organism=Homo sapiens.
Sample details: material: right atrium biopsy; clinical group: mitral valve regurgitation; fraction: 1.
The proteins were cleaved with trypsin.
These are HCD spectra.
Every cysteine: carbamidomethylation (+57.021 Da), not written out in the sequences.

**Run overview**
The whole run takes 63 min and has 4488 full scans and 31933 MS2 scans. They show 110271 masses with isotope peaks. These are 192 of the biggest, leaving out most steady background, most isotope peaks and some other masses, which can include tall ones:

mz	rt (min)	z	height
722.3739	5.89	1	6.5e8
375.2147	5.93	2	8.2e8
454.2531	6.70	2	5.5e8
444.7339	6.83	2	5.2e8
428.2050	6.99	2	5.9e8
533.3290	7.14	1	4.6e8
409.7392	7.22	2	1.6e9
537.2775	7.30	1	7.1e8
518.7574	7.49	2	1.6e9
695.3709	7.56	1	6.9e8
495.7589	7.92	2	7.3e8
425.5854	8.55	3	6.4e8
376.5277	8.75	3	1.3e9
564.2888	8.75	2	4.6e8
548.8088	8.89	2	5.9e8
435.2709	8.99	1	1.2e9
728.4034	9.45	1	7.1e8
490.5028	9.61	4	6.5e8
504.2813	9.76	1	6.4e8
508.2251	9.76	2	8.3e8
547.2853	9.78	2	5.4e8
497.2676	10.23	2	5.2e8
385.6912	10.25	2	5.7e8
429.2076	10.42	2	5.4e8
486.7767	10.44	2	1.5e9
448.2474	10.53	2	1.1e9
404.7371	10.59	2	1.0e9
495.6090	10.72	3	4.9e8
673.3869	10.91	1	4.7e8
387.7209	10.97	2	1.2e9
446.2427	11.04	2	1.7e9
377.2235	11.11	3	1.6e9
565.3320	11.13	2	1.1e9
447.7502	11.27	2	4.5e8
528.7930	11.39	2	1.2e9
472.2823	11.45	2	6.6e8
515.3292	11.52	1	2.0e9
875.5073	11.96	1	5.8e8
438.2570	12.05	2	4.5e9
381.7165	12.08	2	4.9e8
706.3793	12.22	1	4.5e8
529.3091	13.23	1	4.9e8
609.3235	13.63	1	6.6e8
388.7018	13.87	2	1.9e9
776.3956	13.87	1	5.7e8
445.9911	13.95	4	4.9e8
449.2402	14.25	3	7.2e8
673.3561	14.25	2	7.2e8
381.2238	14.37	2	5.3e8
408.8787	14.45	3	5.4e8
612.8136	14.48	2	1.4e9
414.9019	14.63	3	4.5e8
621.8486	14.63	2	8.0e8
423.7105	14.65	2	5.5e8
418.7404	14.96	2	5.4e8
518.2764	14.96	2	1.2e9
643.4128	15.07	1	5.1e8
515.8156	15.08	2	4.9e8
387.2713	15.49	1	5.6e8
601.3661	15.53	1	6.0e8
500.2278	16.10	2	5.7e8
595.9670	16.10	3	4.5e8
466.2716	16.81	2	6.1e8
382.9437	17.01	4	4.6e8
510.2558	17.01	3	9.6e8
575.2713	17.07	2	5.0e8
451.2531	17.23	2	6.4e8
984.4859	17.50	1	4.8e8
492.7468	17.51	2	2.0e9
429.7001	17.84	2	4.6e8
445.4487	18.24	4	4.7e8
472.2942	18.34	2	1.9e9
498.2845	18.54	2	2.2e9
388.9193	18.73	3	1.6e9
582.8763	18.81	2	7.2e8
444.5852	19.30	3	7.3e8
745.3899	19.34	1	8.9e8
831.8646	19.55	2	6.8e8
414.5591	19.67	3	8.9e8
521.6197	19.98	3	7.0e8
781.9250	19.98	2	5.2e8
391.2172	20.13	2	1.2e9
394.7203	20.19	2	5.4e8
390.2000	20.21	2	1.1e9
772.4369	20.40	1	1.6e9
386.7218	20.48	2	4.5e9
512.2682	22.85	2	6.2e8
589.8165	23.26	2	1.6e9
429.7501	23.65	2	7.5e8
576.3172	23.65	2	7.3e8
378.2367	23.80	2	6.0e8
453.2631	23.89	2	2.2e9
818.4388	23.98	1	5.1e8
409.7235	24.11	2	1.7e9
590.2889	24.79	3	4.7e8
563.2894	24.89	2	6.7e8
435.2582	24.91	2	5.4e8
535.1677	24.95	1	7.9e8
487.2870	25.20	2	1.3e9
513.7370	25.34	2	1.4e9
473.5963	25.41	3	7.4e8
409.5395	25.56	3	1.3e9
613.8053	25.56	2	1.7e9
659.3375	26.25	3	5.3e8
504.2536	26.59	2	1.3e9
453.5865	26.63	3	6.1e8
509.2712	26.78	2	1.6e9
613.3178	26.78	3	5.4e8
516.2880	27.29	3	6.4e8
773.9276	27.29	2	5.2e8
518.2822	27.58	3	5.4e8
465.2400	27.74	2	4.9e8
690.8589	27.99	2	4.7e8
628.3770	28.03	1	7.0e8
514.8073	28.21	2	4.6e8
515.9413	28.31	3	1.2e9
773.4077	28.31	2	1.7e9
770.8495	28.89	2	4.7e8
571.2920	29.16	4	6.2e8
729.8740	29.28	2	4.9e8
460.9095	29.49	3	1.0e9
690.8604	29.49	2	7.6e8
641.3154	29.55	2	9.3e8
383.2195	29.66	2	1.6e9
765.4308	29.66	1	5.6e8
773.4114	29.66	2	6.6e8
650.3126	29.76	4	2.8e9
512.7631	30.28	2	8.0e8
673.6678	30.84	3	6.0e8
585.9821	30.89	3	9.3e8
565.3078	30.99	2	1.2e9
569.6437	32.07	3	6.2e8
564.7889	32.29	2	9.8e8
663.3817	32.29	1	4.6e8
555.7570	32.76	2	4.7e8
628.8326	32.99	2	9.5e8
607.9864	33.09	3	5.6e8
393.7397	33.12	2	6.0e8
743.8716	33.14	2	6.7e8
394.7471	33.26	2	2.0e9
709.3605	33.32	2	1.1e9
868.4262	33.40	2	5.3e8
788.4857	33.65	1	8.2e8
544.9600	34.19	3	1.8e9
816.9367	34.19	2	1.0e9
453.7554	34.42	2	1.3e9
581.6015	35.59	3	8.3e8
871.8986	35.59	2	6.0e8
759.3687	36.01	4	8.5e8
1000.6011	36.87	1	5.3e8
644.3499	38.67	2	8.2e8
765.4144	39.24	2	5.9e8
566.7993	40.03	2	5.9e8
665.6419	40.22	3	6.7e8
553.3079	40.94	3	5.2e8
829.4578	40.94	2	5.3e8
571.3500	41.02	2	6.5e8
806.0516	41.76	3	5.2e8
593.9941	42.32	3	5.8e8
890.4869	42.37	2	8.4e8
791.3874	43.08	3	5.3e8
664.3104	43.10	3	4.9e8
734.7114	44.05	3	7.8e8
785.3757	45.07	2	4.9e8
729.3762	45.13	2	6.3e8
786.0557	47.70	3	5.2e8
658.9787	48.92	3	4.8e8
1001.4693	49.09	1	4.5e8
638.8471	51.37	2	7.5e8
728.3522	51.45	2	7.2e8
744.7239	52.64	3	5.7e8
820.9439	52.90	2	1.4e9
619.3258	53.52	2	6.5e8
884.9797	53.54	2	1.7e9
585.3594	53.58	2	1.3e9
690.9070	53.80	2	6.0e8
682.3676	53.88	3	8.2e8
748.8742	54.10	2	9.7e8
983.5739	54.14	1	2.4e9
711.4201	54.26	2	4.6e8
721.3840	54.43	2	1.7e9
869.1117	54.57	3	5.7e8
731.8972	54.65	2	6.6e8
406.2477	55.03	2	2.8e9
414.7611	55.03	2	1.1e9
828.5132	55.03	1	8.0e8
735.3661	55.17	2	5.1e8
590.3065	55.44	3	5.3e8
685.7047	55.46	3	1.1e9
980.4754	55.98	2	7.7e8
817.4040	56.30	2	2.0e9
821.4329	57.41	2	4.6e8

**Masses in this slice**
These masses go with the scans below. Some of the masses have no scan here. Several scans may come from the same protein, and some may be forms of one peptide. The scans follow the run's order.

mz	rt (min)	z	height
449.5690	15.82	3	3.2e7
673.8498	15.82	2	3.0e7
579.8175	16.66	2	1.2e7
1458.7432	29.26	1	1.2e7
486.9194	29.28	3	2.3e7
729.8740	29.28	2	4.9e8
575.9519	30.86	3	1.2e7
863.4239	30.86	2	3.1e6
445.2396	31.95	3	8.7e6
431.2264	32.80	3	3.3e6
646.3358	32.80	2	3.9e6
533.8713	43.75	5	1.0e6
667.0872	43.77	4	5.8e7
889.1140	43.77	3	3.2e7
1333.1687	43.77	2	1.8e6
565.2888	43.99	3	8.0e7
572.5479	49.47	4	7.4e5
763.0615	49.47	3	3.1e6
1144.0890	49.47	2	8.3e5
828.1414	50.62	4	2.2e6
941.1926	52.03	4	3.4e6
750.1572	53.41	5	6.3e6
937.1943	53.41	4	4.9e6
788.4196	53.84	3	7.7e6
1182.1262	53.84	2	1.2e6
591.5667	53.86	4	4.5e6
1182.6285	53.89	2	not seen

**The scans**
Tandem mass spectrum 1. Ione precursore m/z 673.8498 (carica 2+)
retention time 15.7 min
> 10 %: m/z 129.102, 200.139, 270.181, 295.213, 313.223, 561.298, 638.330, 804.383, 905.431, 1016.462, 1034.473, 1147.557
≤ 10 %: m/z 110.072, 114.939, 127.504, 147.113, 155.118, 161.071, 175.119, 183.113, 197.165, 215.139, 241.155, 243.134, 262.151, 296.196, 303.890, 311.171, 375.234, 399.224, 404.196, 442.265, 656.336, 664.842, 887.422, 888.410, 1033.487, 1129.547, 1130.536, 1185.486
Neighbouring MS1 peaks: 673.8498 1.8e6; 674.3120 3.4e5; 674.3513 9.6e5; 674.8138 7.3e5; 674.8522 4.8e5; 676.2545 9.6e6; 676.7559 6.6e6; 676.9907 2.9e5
Likeliest peptide: AKLQ(+0.98)TENGELSR
Estimated probability: 99%
From: Myosin-7 (MYH7, P12883)
Explained peaks: y1 +R 175.12, y2 +S 262.15, y3 +L 375.23, y5 +GE 561.30, y7 +EN 804.38, y8 +T 905.43, y9 +Q(+0.98) 1034.47, y10 +L 1147.56, y11^2 +K 638.33, b2 +AK 200.14, b3 +L 313.22, b4 +Q(+0.98) 442.27, y8-18 887.42, y8-17 888.41, y9-18 1016.46, y10-18 1129.55, y10-17 1130.54, b2-17 183.11, b3-18 295.21, b3-17 296.20, prec-18^2 664.84, int LQ(+0.98)-28 215.14, int LQ(+0.98) 243.13

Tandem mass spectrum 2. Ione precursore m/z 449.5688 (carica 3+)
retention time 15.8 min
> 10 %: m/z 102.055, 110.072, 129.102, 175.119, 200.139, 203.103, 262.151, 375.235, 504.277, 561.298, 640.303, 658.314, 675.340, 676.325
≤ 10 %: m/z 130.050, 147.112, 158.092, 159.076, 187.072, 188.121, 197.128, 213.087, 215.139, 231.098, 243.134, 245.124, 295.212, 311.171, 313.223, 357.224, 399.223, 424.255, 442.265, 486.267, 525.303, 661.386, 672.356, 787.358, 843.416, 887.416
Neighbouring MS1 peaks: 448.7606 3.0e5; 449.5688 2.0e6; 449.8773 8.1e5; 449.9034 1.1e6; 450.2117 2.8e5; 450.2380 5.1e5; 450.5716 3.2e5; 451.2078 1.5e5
The same neutral mass as scan 1, in a different charge state and at about the same time. The peaks in common include that scan's b2, b3, b4, y1, y2, y3 and y5.
Likeliest peptide: AKLQ(+0.98)TENGELSR
Estimated probability: 98%
From: Myosin-7 (MYH7, P12883)
Explained peaks: y1 +R 175.12, y2 +S 262.15, y3 +L 375.24, y3^2 188.12, y4 +E 504.28, y5 +G 561.30, y6 +N 675.34, b2 +AK 200.14, b3 +L 313.22, b4 +Q(+0.98) 442.27, b6 +TE 672.36, b8 +NG 843.42, y1-17 158.09, y2-17 245.12, y3-18 357.22, y4-18 486.27, y6-17 658.31, y7-17 787.36, y8-18 887.42, b3-18 295.21, b4-18 424.26, b5-18 525.30, int GE-28 159.08, int GE 187.07, int Q(+0.98)T-28 203.10, int Q(+0.98)T-18 213.09, int LQ(+0.98)-28 215.14, int Q(+0.98)T 231.10, int LQ(+0.98) 243.13, immonium E 102.06

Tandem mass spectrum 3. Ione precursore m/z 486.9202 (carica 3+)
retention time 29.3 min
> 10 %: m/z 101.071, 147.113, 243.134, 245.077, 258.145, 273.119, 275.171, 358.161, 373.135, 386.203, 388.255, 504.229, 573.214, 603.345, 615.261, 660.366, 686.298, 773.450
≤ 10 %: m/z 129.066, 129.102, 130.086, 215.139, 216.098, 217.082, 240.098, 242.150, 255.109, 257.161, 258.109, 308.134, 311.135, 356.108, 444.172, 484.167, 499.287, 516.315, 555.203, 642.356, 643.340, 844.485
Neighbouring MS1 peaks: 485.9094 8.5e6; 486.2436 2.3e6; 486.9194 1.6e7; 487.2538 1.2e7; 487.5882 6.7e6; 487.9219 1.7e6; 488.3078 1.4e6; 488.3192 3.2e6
Likeliest peptide: IEDEQALGSQLQK
Estimated probability: 99%
From: Myosin-7 (MYH7, P12883)
Explained peaks: y1 +K 147.11, y2 +Q 275.17, y3 +L 388.26, y4 +Q 516.32, y5 +S 603.35, y6 +G 660.37, y7 +L 773.45, y8 +A 844.49, b2 +IE 243.13, b3 +D 358.16, b5 +EQ 615.26, b6 +A 686.30, y1-18 129.10, y1-17 130.09, y2-18 257.16, y2-17 258.15, y4-17 499.29, y6-18 642.36, y6-17 643.34, a2 215.14, int SQ 216.10, int ED-28 217.08, int EQ-18 240.10, int QL 242.15, int ED 245.08, int GSQ-18 255.11, int EQ 258.11, int GSQ 273.12, int DEQ 373.14, int LGSQ 386.20, int DEQA 444.17, immonium Q 101.07

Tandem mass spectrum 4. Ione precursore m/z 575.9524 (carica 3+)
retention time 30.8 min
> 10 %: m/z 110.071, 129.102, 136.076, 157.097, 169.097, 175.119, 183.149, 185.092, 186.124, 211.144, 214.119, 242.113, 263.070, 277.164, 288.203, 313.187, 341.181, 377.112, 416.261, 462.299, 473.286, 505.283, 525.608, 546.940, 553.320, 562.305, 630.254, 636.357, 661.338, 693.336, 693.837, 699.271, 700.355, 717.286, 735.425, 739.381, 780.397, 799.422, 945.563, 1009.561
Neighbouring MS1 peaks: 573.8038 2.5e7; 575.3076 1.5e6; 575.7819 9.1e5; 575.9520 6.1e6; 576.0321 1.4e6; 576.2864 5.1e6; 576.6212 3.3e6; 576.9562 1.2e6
Likeliest peptide: SPGVM(+15.99)DNPLVM(+15.99)HQLR
Estimated probability: 99%
From: Myosin-7 (MYH7, P12883)
Explained peaks: y1 +R 175.12, y2 +L 288.20, y3 +Q 416.26, y4 +H 553.32, y4^2 277.16, y5 +M(+15.99) 700.36, y6 +V 799.42, y8 +PL 1009.56, y8^2 505.28, y9^2 +N 562.31, y11^2 +M(+15.99)D 693.34, y14^3 +PGV 546.94, b2 +SP 185.09, b3 +G 242.11, b4 +V 341.18, b7 +M(+15.99)DN 717.29, y5-64 636.36, y6-64 735.43, y8-64 945.56, y8-64^2 473.29, y11-64^2 661.34, b7-18 699.27, a2 157.10, a3 214.12, a4 313.19, int PL-28 183.15, int PL 211.14, int M(+15.99)D 263.07, int M(+15.99)DN 377.11, int PGVM(+15.99)DN 630.25, immonium H 110.07, y11^2 13C 693.84

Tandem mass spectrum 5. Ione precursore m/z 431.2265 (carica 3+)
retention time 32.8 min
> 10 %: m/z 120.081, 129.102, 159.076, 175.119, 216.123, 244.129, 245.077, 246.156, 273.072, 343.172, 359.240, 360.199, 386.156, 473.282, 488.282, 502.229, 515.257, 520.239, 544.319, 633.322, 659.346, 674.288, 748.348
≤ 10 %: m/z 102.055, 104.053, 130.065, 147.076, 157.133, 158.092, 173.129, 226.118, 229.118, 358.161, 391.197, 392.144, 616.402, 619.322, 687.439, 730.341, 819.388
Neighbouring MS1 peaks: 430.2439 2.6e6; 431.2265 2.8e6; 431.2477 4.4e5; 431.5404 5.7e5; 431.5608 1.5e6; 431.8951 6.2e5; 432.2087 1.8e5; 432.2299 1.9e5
Likeliest peptide: KDFELN(+0.98)ALNAR
Estimated probability: 99%
From: Myosin-7 (MYH7, P12883)
Explained peaks: y1 +R 175.12, y2 +A 246.16, y3 +N 360.20, y4 +L 473.28, y5 +A 544.32, y6 +N(+0.98) 659.35, b2 +KD 244.13, b3 +F 391.20, b4 +E 520.24, b5 +L 633.32, b6 +N(+0.98) 748.35, b7 +A 819.39, y1-17 158.09, y3-17 343.17, b2-18 226.12, b4-18 502.23, b6-18 730.34, int LN(+0.98) 229.12, int ELN(+0.98) 358.16, int DFE 392.14, immonium E 102.06, immonium F 120.08

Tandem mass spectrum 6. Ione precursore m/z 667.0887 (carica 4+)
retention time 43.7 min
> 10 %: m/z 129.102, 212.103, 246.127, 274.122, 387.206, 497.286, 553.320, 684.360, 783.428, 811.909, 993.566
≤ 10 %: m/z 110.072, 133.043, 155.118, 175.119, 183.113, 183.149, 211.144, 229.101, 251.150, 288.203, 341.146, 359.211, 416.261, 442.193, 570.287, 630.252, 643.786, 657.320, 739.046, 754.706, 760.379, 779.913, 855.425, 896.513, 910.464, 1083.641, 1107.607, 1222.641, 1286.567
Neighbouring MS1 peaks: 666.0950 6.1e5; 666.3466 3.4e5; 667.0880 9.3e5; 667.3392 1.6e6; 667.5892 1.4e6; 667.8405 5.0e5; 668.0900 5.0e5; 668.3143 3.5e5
Against scan 4, this peptide measures about 939.49 Da heavier. The peaks in common include scan 4's y1, y2, y3 and y4.
Likeliest peptide: CIIPNETKSPGVM(+15.99)DNPLVMHQLR
Estimated probability: 99%
From: Myosin-7 (MYH7, P12883)
Explained peaks: y1 +R 175.12, y2 +L 288.20, y3 +Q 416.26, y4 +H 553.32, y5 +M 684.36, y6 +V 783.43, y7 +L 896.51, y8 +P 993.57, y8^2 497.29, y9 +N 1107.61, y10 +D 1222.64, y14^2 811.91, y15^2 +S 855.43, y20^3 760.38, b2 +CI 274.12, b3 +I 387.21, y14-64^2 779.91, y16-18^2 910.46, a1 133.04, a2 246.13, a3 359.21, int IP-28 183.15, int IP 211.14, int PN 212.10, int PNE 341.15, int PNET 442.19, int PNETK 570.29, int PGVM(+15.99)DN 630.25, int PNETKS 657.32, immonium H 110.07

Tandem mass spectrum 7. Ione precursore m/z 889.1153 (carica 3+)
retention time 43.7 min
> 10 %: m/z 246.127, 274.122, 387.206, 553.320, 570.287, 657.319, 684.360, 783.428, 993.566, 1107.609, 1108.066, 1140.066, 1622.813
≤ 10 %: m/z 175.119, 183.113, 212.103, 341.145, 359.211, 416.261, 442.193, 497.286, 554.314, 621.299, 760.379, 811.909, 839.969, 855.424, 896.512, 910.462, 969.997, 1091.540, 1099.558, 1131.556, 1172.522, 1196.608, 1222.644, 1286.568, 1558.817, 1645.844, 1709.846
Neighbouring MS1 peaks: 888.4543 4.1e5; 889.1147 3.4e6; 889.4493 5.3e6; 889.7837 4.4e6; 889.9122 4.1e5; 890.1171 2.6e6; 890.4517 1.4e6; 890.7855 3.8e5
The same neutral mass as scan 6, at another charge and at about the same time. The peaks in common include scan 6's y7, y8, y8^2, y9, y10, y14^2, y15^2 and y20^3.
Likeliest peptide: CIIPNETKSPGVM(+15.99)DNPLVMHQLR
Estimated probability: 99%
From: Myosin-7 (MYH7, P12883)
Explained peaks: y1 +R 175.12, y3 +QL 416.26, y4 +H 553.32, y5 +M 684.36, y6 +V 783.43, y7 +L 896.51, y8 +P 993.57, y8^2 497.29, y9 +N 1107.61, y9^2 554.31, y10 +D 1222.64, y14 1622.81, y14^2 811.91, y15 +S 1709.85, y15^2 855.42, y17^2 +TK 970.00, y19^2 +NE 1091.54, y20^2 +P 1140.07, y20^3 760.38, y21^2 +I 1196.61, b2 +CI 274.12, b3 +I 387.21, y14-64 1558.82, y15-64 1645.84, y16-18^2 910.46, y20-64^2 1108.07, y20-17^2 1131.56, a2 246.13, a3 359.21, int PN 212.10, int PNE 341.15, int PNET 442.19, int PNETK 570.29, int PNETKS 657.32

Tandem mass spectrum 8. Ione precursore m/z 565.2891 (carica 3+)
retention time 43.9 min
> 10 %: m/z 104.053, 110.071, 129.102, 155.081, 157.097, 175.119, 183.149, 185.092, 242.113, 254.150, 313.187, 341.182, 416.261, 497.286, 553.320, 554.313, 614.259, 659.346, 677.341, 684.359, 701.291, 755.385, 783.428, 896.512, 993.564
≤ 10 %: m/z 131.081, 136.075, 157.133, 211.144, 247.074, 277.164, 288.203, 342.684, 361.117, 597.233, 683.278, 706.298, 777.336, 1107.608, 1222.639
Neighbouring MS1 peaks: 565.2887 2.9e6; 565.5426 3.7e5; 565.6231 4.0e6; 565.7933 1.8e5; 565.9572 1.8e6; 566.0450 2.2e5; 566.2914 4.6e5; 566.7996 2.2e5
Relative to scan 4, the neutral mass is about 31.99 Da lighter. Recurring here: scan 4's b2, b3, b4, y1, y2, y3, y4 and y4^2. Shifted by that mass, divided by the ion's charge: that scan's y11^2 to 677.34.
Likeliest peptide: SPGVMDNPLVMHQLR
Estimated probability: 99%
From: Myosin-7 (MYH7, P12883)
Explained peaks: y1 +R 175.12, y2 +L 288.20, y3 +Q 416.26, y4 +H 553.32, y4^2 277.16, y5 +M 684.36, y5^2 342.68, y6 +V 783.43, y7 +L 896.51, y8 +P 993.56, y8^2 497.29, y9 +N 1107.61, y9^2 554.31, y10 +D 1222.64, y11^2 +M 677.34, y13^2 +GV 755.39, b2 +SP 185.09, b3 +G 242.11, b4 +V 341.18, b7 +MDN 701.29, b7-18 683.28, a2 157.10, a4 313.19, int PG 155.08, int PL-28 183.15, int PL 211.14, int MD 247.07, int PGV 254.15, int MDN 361.12, int PGVMDN 614.26, immonium M 104.05, immonium H 110.07

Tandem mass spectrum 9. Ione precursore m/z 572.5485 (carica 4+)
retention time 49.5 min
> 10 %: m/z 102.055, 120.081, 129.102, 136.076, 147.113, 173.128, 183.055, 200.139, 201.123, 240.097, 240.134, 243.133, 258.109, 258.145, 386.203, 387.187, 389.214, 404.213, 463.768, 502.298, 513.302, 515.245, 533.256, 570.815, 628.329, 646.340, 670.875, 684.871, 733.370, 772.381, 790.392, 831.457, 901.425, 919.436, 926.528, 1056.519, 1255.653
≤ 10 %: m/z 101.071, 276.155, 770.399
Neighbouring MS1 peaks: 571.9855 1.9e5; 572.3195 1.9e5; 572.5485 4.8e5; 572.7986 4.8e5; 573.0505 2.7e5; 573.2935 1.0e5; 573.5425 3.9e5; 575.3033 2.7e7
Likeliest peptide: AKVKLEQ(+0.98)QVDDLEGSLEQEK
Estimated probability: 50%
Competing matches: AKVKLEQQ(+0.98)VDDLEGSLEQEK [40%]
The site of the modification is ambiguous.
From: Myosin-7 (MYH7, P12883)
Explained peaks under the best match: y1 +K 147.11, y2 +E 276.16, y3 +Q 404.21, y4 +E 533.26, y5 +L 646.34, y6 +S 733.37, y7 +G 790.39, y8 +E 919.44, b2 +AK 200.14, b8 926.53, b8^2 463.77, b9^2 +V 513.30, b10^2 +D 570.82, b11 +D 1255.65, b11^2 628.33, b12^2 +L 684.87, y1-18 129.10, y2-18 258.15, y3-18 386.20, y3-17 387.19, y4-18 515.25, y7-18 772.38, y8-18 901.43, int SL-28 173.13, int SL 201.12, int LE 243.13, int Q(+0.98)Q 258.11, immonium Q 101.07, immonium E 102.06

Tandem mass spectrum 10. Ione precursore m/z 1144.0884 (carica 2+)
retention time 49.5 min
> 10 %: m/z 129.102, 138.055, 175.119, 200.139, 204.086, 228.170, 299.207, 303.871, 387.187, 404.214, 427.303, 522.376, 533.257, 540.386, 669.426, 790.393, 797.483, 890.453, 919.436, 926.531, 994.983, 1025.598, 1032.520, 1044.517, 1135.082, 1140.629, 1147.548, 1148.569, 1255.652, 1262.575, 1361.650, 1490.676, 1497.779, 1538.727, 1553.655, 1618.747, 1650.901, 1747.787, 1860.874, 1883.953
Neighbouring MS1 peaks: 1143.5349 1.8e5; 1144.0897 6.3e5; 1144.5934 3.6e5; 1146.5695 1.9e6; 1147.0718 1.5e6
Likeliest peptide: AKVKLEQQ(+0.98)VDDLEGSLEQEK
Estimated probability: 98%
From: Myosin-7 (MYH7, P12883)
Explained peaks: y3 +QEK 404.21, y4 +E 533.26, y7 +GSL 790.39, y8 +E 919.44, y9 +L 1032.52, y10 +D 1147.55, y11 +D 1262.58, y12 +V 1361.65, y13 +Q(+0.98) 1490.68, y14 +Q 1618.75, y15 +E 1747.79, y16 +L 1860.87, y17^2 +K 994.98, y18^2 +V 1044.52, b2 +AK 200.14, b3 +V 299.21, b4 +K 427.30, b5 +L 540.39, b6 +E 669.43, b7 +Q 797.48, b8 +Q(+0.98) 926.53, b9 +V 1025.60, b10 +D 1140.63, b11 +D 1255.65, b13 +LE 1497.78, b17 1883.95, y1-18 129.10, y3-17 387.19, b5-18 522.38, prec-18^2 1135.08, int KV 228.17

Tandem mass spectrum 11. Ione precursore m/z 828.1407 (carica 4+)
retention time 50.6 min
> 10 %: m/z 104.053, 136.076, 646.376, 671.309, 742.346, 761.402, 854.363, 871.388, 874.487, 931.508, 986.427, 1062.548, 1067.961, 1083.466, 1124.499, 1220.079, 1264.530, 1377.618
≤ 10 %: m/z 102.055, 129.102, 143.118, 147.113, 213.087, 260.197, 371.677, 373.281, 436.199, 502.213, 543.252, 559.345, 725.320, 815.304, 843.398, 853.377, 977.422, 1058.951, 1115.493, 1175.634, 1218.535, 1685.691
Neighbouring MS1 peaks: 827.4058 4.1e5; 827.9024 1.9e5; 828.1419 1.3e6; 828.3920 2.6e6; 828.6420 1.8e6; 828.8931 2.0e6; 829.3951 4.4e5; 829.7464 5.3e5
Likeliest peptide: QREEQAEPDGTEEADKSAYLMGLN(+0.98)SADLLK
Estimated probability: 99%
From: Myosin-7 (MYH7, P12883)
Explained peaks: y1 +K 147.11, y2 +L 260.20, y3 +L 373.28, y5 +AD 559.35, y6 +S 646.38, y7 +N(+0.98) 761.40, y8 +L 874.49, y9 +G 931.51, y10 +M 1062.55, y11 +L 1175.63, y23^2 1220.08, b4 543.25, b5 +Q 671.31, b6 +A 742.35, b6^2 371.68, b7 +E 871.39, b7^2 436.20, b9 +PD 1083.47, b15 1685.69, b18^2 +KSA 986.43, b19^2 +Y 1067.96, b20^2 +L 1124.50, b22^2 +MG 1218.54, y1-18 129.10, b6-17 725.32, b7-18 853.38, b7-17 854.36, b18-18^2 977.42, b19-18^2 1058.95, b20-18^2 1115.49, a7 843.40, int PD 213.09, immonium E 102.06, immonium M 104.05, immonium Y 136.08

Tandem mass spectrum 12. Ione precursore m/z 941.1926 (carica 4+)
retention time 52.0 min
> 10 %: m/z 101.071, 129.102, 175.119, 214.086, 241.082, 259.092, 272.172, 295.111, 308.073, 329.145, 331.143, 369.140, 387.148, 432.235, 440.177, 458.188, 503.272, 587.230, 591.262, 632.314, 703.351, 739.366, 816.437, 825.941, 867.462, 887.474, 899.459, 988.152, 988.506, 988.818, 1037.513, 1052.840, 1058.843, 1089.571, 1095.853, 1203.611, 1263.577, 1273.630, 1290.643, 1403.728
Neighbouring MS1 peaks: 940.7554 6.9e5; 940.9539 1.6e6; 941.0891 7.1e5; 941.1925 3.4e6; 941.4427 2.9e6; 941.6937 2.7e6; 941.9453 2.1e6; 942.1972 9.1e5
Likeliest peptide: EEQAEPDGTEEADKSAYLM(+15.99)GLNSADLLKGLCHPR picked at isotope +1
Estimated probability: 90%
From: Myosin-7 (MYH7, P12883)
Explained peaks: y1 +R 175.12, y2 +P 272.17, y6 739.37, y7 +K 867.46, y15^2 825.94, y16^2 +M(+15.99) 899.46, y27^3 988.15, y29^3 +PD 1058.84, b2 +EE 259.09, b3 +Q 387.15, b4 +A 458.19, b5 +E 587.23, b2-18 241.08, b3-18 369.14, b4-18 440.18, int EQA 329.15, int GLC 331.14, immonium Q 101.07

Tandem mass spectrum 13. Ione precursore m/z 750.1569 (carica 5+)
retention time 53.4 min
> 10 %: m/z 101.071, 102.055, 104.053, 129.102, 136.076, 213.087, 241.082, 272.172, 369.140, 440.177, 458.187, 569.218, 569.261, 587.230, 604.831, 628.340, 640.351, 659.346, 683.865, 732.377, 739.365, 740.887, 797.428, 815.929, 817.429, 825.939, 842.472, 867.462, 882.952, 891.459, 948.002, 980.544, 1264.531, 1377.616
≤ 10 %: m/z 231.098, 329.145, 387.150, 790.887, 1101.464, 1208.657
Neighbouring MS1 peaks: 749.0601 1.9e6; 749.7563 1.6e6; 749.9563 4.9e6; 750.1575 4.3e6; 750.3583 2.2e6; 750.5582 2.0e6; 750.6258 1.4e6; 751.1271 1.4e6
Likeliest peptide: EEQAEPDGTEEADKSAYLMGLNSADLLKGLCHPR picked at isotope +2
Estimated probability: 90%
From: Myosin-7 (MYH7, P12883)
Explained peaks: y2 +PR 272.17, y4 +CH 569.26, y6 +GL 739.37, y7 +K 867.46, y8 +L 980.54, y10 +DL 1208.66, y10^2 604.83, y11^2 +A 640.35, y12^2 +S 683.87, y13^2 +N 740.89, y14^2 +L 797.43, y15^2 +G 825.94, y16^2 +M 891.46, y17^2 +L 948.00, b3 +EEQ 387.15, b4 +A 458.19, b5 +E 587.23, y13-17^2 732.38, y15-17^2 817.43, y16-17^2 882.95, b2-18 241.08, b3-18 369.14, b4-18 440.18, b5-18 569.22, a1 102.06, a2 231.10, int PD 213.09, int EQA 329.15, immonium Q 101.07, immonium M 104.05, immonium Y 136.08

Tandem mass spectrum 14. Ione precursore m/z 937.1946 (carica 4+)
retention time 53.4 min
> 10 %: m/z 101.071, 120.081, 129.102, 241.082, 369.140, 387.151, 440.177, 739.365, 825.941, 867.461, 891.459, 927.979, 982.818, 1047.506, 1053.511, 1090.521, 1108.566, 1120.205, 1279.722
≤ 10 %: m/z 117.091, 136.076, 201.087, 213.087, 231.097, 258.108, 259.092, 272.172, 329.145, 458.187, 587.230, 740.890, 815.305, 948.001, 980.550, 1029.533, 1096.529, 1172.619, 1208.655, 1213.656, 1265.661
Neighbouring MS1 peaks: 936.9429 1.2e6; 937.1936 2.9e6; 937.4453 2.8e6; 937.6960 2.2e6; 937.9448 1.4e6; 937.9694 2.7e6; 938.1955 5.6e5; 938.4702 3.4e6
Likeliest peptide: EEQAEPDGTEEADKSAYLMGLNSADLLKGLCHPR picked at isotope +1
Estimated probability: 99%
From: Myosin-7 (MYH7, P12883)
Explained peaks: y2 +PR 272.17, y6 739.37, y7 +K 867.46, y8 +L 980.55, y10 +DL 1208.66, y13^2 +NSA 740.89, y15^2 +GL 825.94, y16^2 +M 891.46, y17^2 +L 948.00, y18^2 +Y 1029.53, y20^2 +SA 1108.57, y21^2 +K 1172.62, y27^3 982.82, y29^3 +PD 1053.51, y30^3 +E 1096.53, y31^3 +A 1120.21, b2 +EE 259.09, b3 +Q 387.15, b4 +A 458.19, b5 +E 587.23, b2-18 241.08, b3-18 369.14, b4-18 440.18, a2 231.10, int AE 201.09, int PD 213.09, int EQ 258.11, int EQA 329.15, immonium Q 101.07, immonium Y 136.08

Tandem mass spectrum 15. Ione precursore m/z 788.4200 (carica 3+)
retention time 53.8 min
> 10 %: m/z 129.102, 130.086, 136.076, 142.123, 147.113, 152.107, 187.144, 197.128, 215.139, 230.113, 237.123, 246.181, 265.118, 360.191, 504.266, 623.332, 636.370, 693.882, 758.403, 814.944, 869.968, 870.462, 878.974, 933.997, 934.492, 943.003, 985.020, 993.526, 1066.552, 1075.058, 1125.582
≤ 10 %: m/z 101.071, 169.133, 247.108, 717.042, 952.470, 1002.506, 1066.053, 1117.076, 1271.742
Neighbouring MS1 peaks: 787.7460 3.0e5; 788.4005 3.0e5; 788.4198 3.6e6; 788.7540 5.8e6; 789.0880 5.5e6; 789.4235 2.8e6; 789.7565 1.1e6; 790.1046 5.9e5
Likeliest peptide: LTYTQQLEDLKRQLEEEVK
Estimated probability: 99%
From: Myosin-7 (MYH7, P12883)
Explained peaks: y1 +K 147.11, y2 +V 246.18, y4 +EE 504.27, y10^2 636.37, y11^2 +D 693.88, y12^2 +E 758.40, y13^2 +L 814.94, y14^2 +Q 878.97, y15^2 +Q 943.00, y16^2 +T 993.53, y17^2 +Y 1075.06, y17^3 717.04, y18^2 +T 1125.58, b2 +LT 215.14, y1-18 129.10, y1-17 130.09, y14-18^2 869.97, y14-17^2 870.46, y15-18^2 934.00, y15-17^2 934.49, y16-17^2 985.02, y17-18^2 1066.05, y17-17^2 1066.55, y18-17^2 1117.08, b2-18 197.13, b3-18 360.19, a2 187.14, int TQ 230.11, int TY-28 237.12, int TY-18 247.11, int TY 265.12, immonium Q 101.07, immonium Y 136.08

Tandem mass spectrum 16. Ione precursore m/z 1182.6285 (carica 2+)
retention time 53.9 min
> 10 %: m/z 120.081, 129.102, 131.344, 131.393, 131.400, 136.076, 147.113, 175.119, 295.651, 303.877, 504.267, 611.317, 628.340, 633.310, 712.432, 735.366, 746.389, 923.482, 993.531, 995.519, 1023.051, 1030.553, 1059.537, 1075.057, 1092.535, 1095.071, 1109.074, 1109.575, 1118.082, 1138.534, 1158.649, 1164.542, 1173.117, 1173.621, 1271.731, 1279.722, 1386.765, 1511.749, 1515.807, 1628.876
Likeliest peptide: LTYTQQLEDLKRQLEEEVK picked at isotope +1
Estimated probability: 99%
From: Myosin-7 (MYH7, P12883)
Explained peaks: y1 +K 147.11, y4 +EEV 504.27, y5 +E 633.31, y6 +L 746.39, y8 +RQ 1030.55, y9 +K 1158.65, y10 +L 1271.73, y11 +D 1386.77, y12 +E 1515.81, y13 +L 1628.88, y16^2 +TQQ 993.53, y17^2 +Y 1075.06, b6 735.37, b9 +LED 1092.54, b17^2 1059.54, b18^2 +V 1109.07, y1-18 129.10, prec-18^2 1173.12, prec-17^2 1173.62, immonium Y 136.08, b18^2 13C 1109.58

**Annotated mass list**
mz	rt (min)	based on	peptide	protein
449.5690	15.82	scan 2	AKLQ(+0.98)TENGELSR	MYH7
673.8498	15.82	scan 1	AKLQ(+0.98)TENGELSR	MYH7
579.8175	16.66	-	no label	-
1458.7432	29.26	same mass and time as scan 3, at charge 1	IEDEQALGSQLQK	MYH7
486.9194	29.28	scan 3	IEDEQALGSQLQK	MYH7
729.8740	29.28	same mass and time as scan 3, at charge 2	IEDEQALGSQLQK	MYH7
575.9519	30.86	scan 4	SPGVM(+15.99)DNPLVM(+15.99)HQLR	MYH7
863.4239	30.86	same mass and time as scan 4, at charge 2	SPGVM(+15.99)DNPLVM(+15.99)HQLR	MYH7
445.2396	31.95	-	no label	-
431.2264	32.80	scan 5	KDFELN(+0.98)ALNAR	MYH7
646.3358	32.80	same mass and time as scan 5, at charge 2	KDFELN(+0.98)ALNAR	MYH7
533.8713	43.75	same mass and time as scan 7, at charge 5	CIIPNETKSPGVM(+15.99)DNPLVMHQLR	MYH7
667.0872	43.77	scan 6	CIIPNETKSPGVM(+15.99)DNPLVMHQLR	MYH7
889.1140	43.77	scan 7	CIIPNETKSPGVM(+15.99)DNPLVMHQLR	MYH7
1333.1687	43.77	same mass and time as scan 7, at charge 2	CIIPNETKSPGVM(+15.99)DNPLVMHQLR	MYH7
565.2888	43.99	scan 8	SPGVMDNPLVMHQLR	MYH7
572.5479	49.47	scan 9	AKVKLEQ(+0.98)QVDDLEGSLEQEK (site uncertain)	MYH7
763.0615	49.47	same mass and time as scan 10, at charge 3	AKVKLEQQ(+0.98)VDDLEGSLEQEK	MYH7
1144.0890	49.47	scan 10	AKVKLEQQ(+0.98)VDDLEGSLEQEK	MYH7
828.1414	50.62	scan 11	QREEQAEPDGTEEADKSAYLMGLN(+0.98)SADLLK	MYH7
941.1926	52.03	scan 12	EEQAEPDGTEEADKSAYLM(+15.99)GLNSADLLKGLCHPR picked at isotope +1	MYH7
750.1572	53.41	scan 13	EEQAEPDGTEEADKSAYLMGLNSADLLKGLCHPR picked at isotope +2	MYH7
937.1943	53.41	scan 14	EEQAEPDGTEEADKSAYLMGLNSADLLKGLCHPR picked at isotope +1	MYH7
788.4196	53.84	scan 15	LTYTQQLEDLKRQLEEEVK	MYH7
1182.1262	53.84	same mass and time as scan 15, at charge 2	LTYTQQLEDLKRQLEEEVK	MYH7
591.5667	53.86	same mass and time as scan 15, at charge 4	LTYTQQLEDLKRQLEEEVK	MYH7
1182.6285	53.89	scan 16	LTYTQQLEDLKRQLEEEVK picked at isotope +1	MYH7

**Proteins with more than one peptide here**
- Scans 1, 2, 3, 4, 5, 6, 7, 8, 9, 10, 11, 12, 13, 14, 15 and 16: 9 peptides of Myosin-7 (MYH7, P12883). These scans cover residues 368-403, 672-694, 1023-1042, 1083-1106, 1278-1289 and 1306-1324 of its 1935 residues.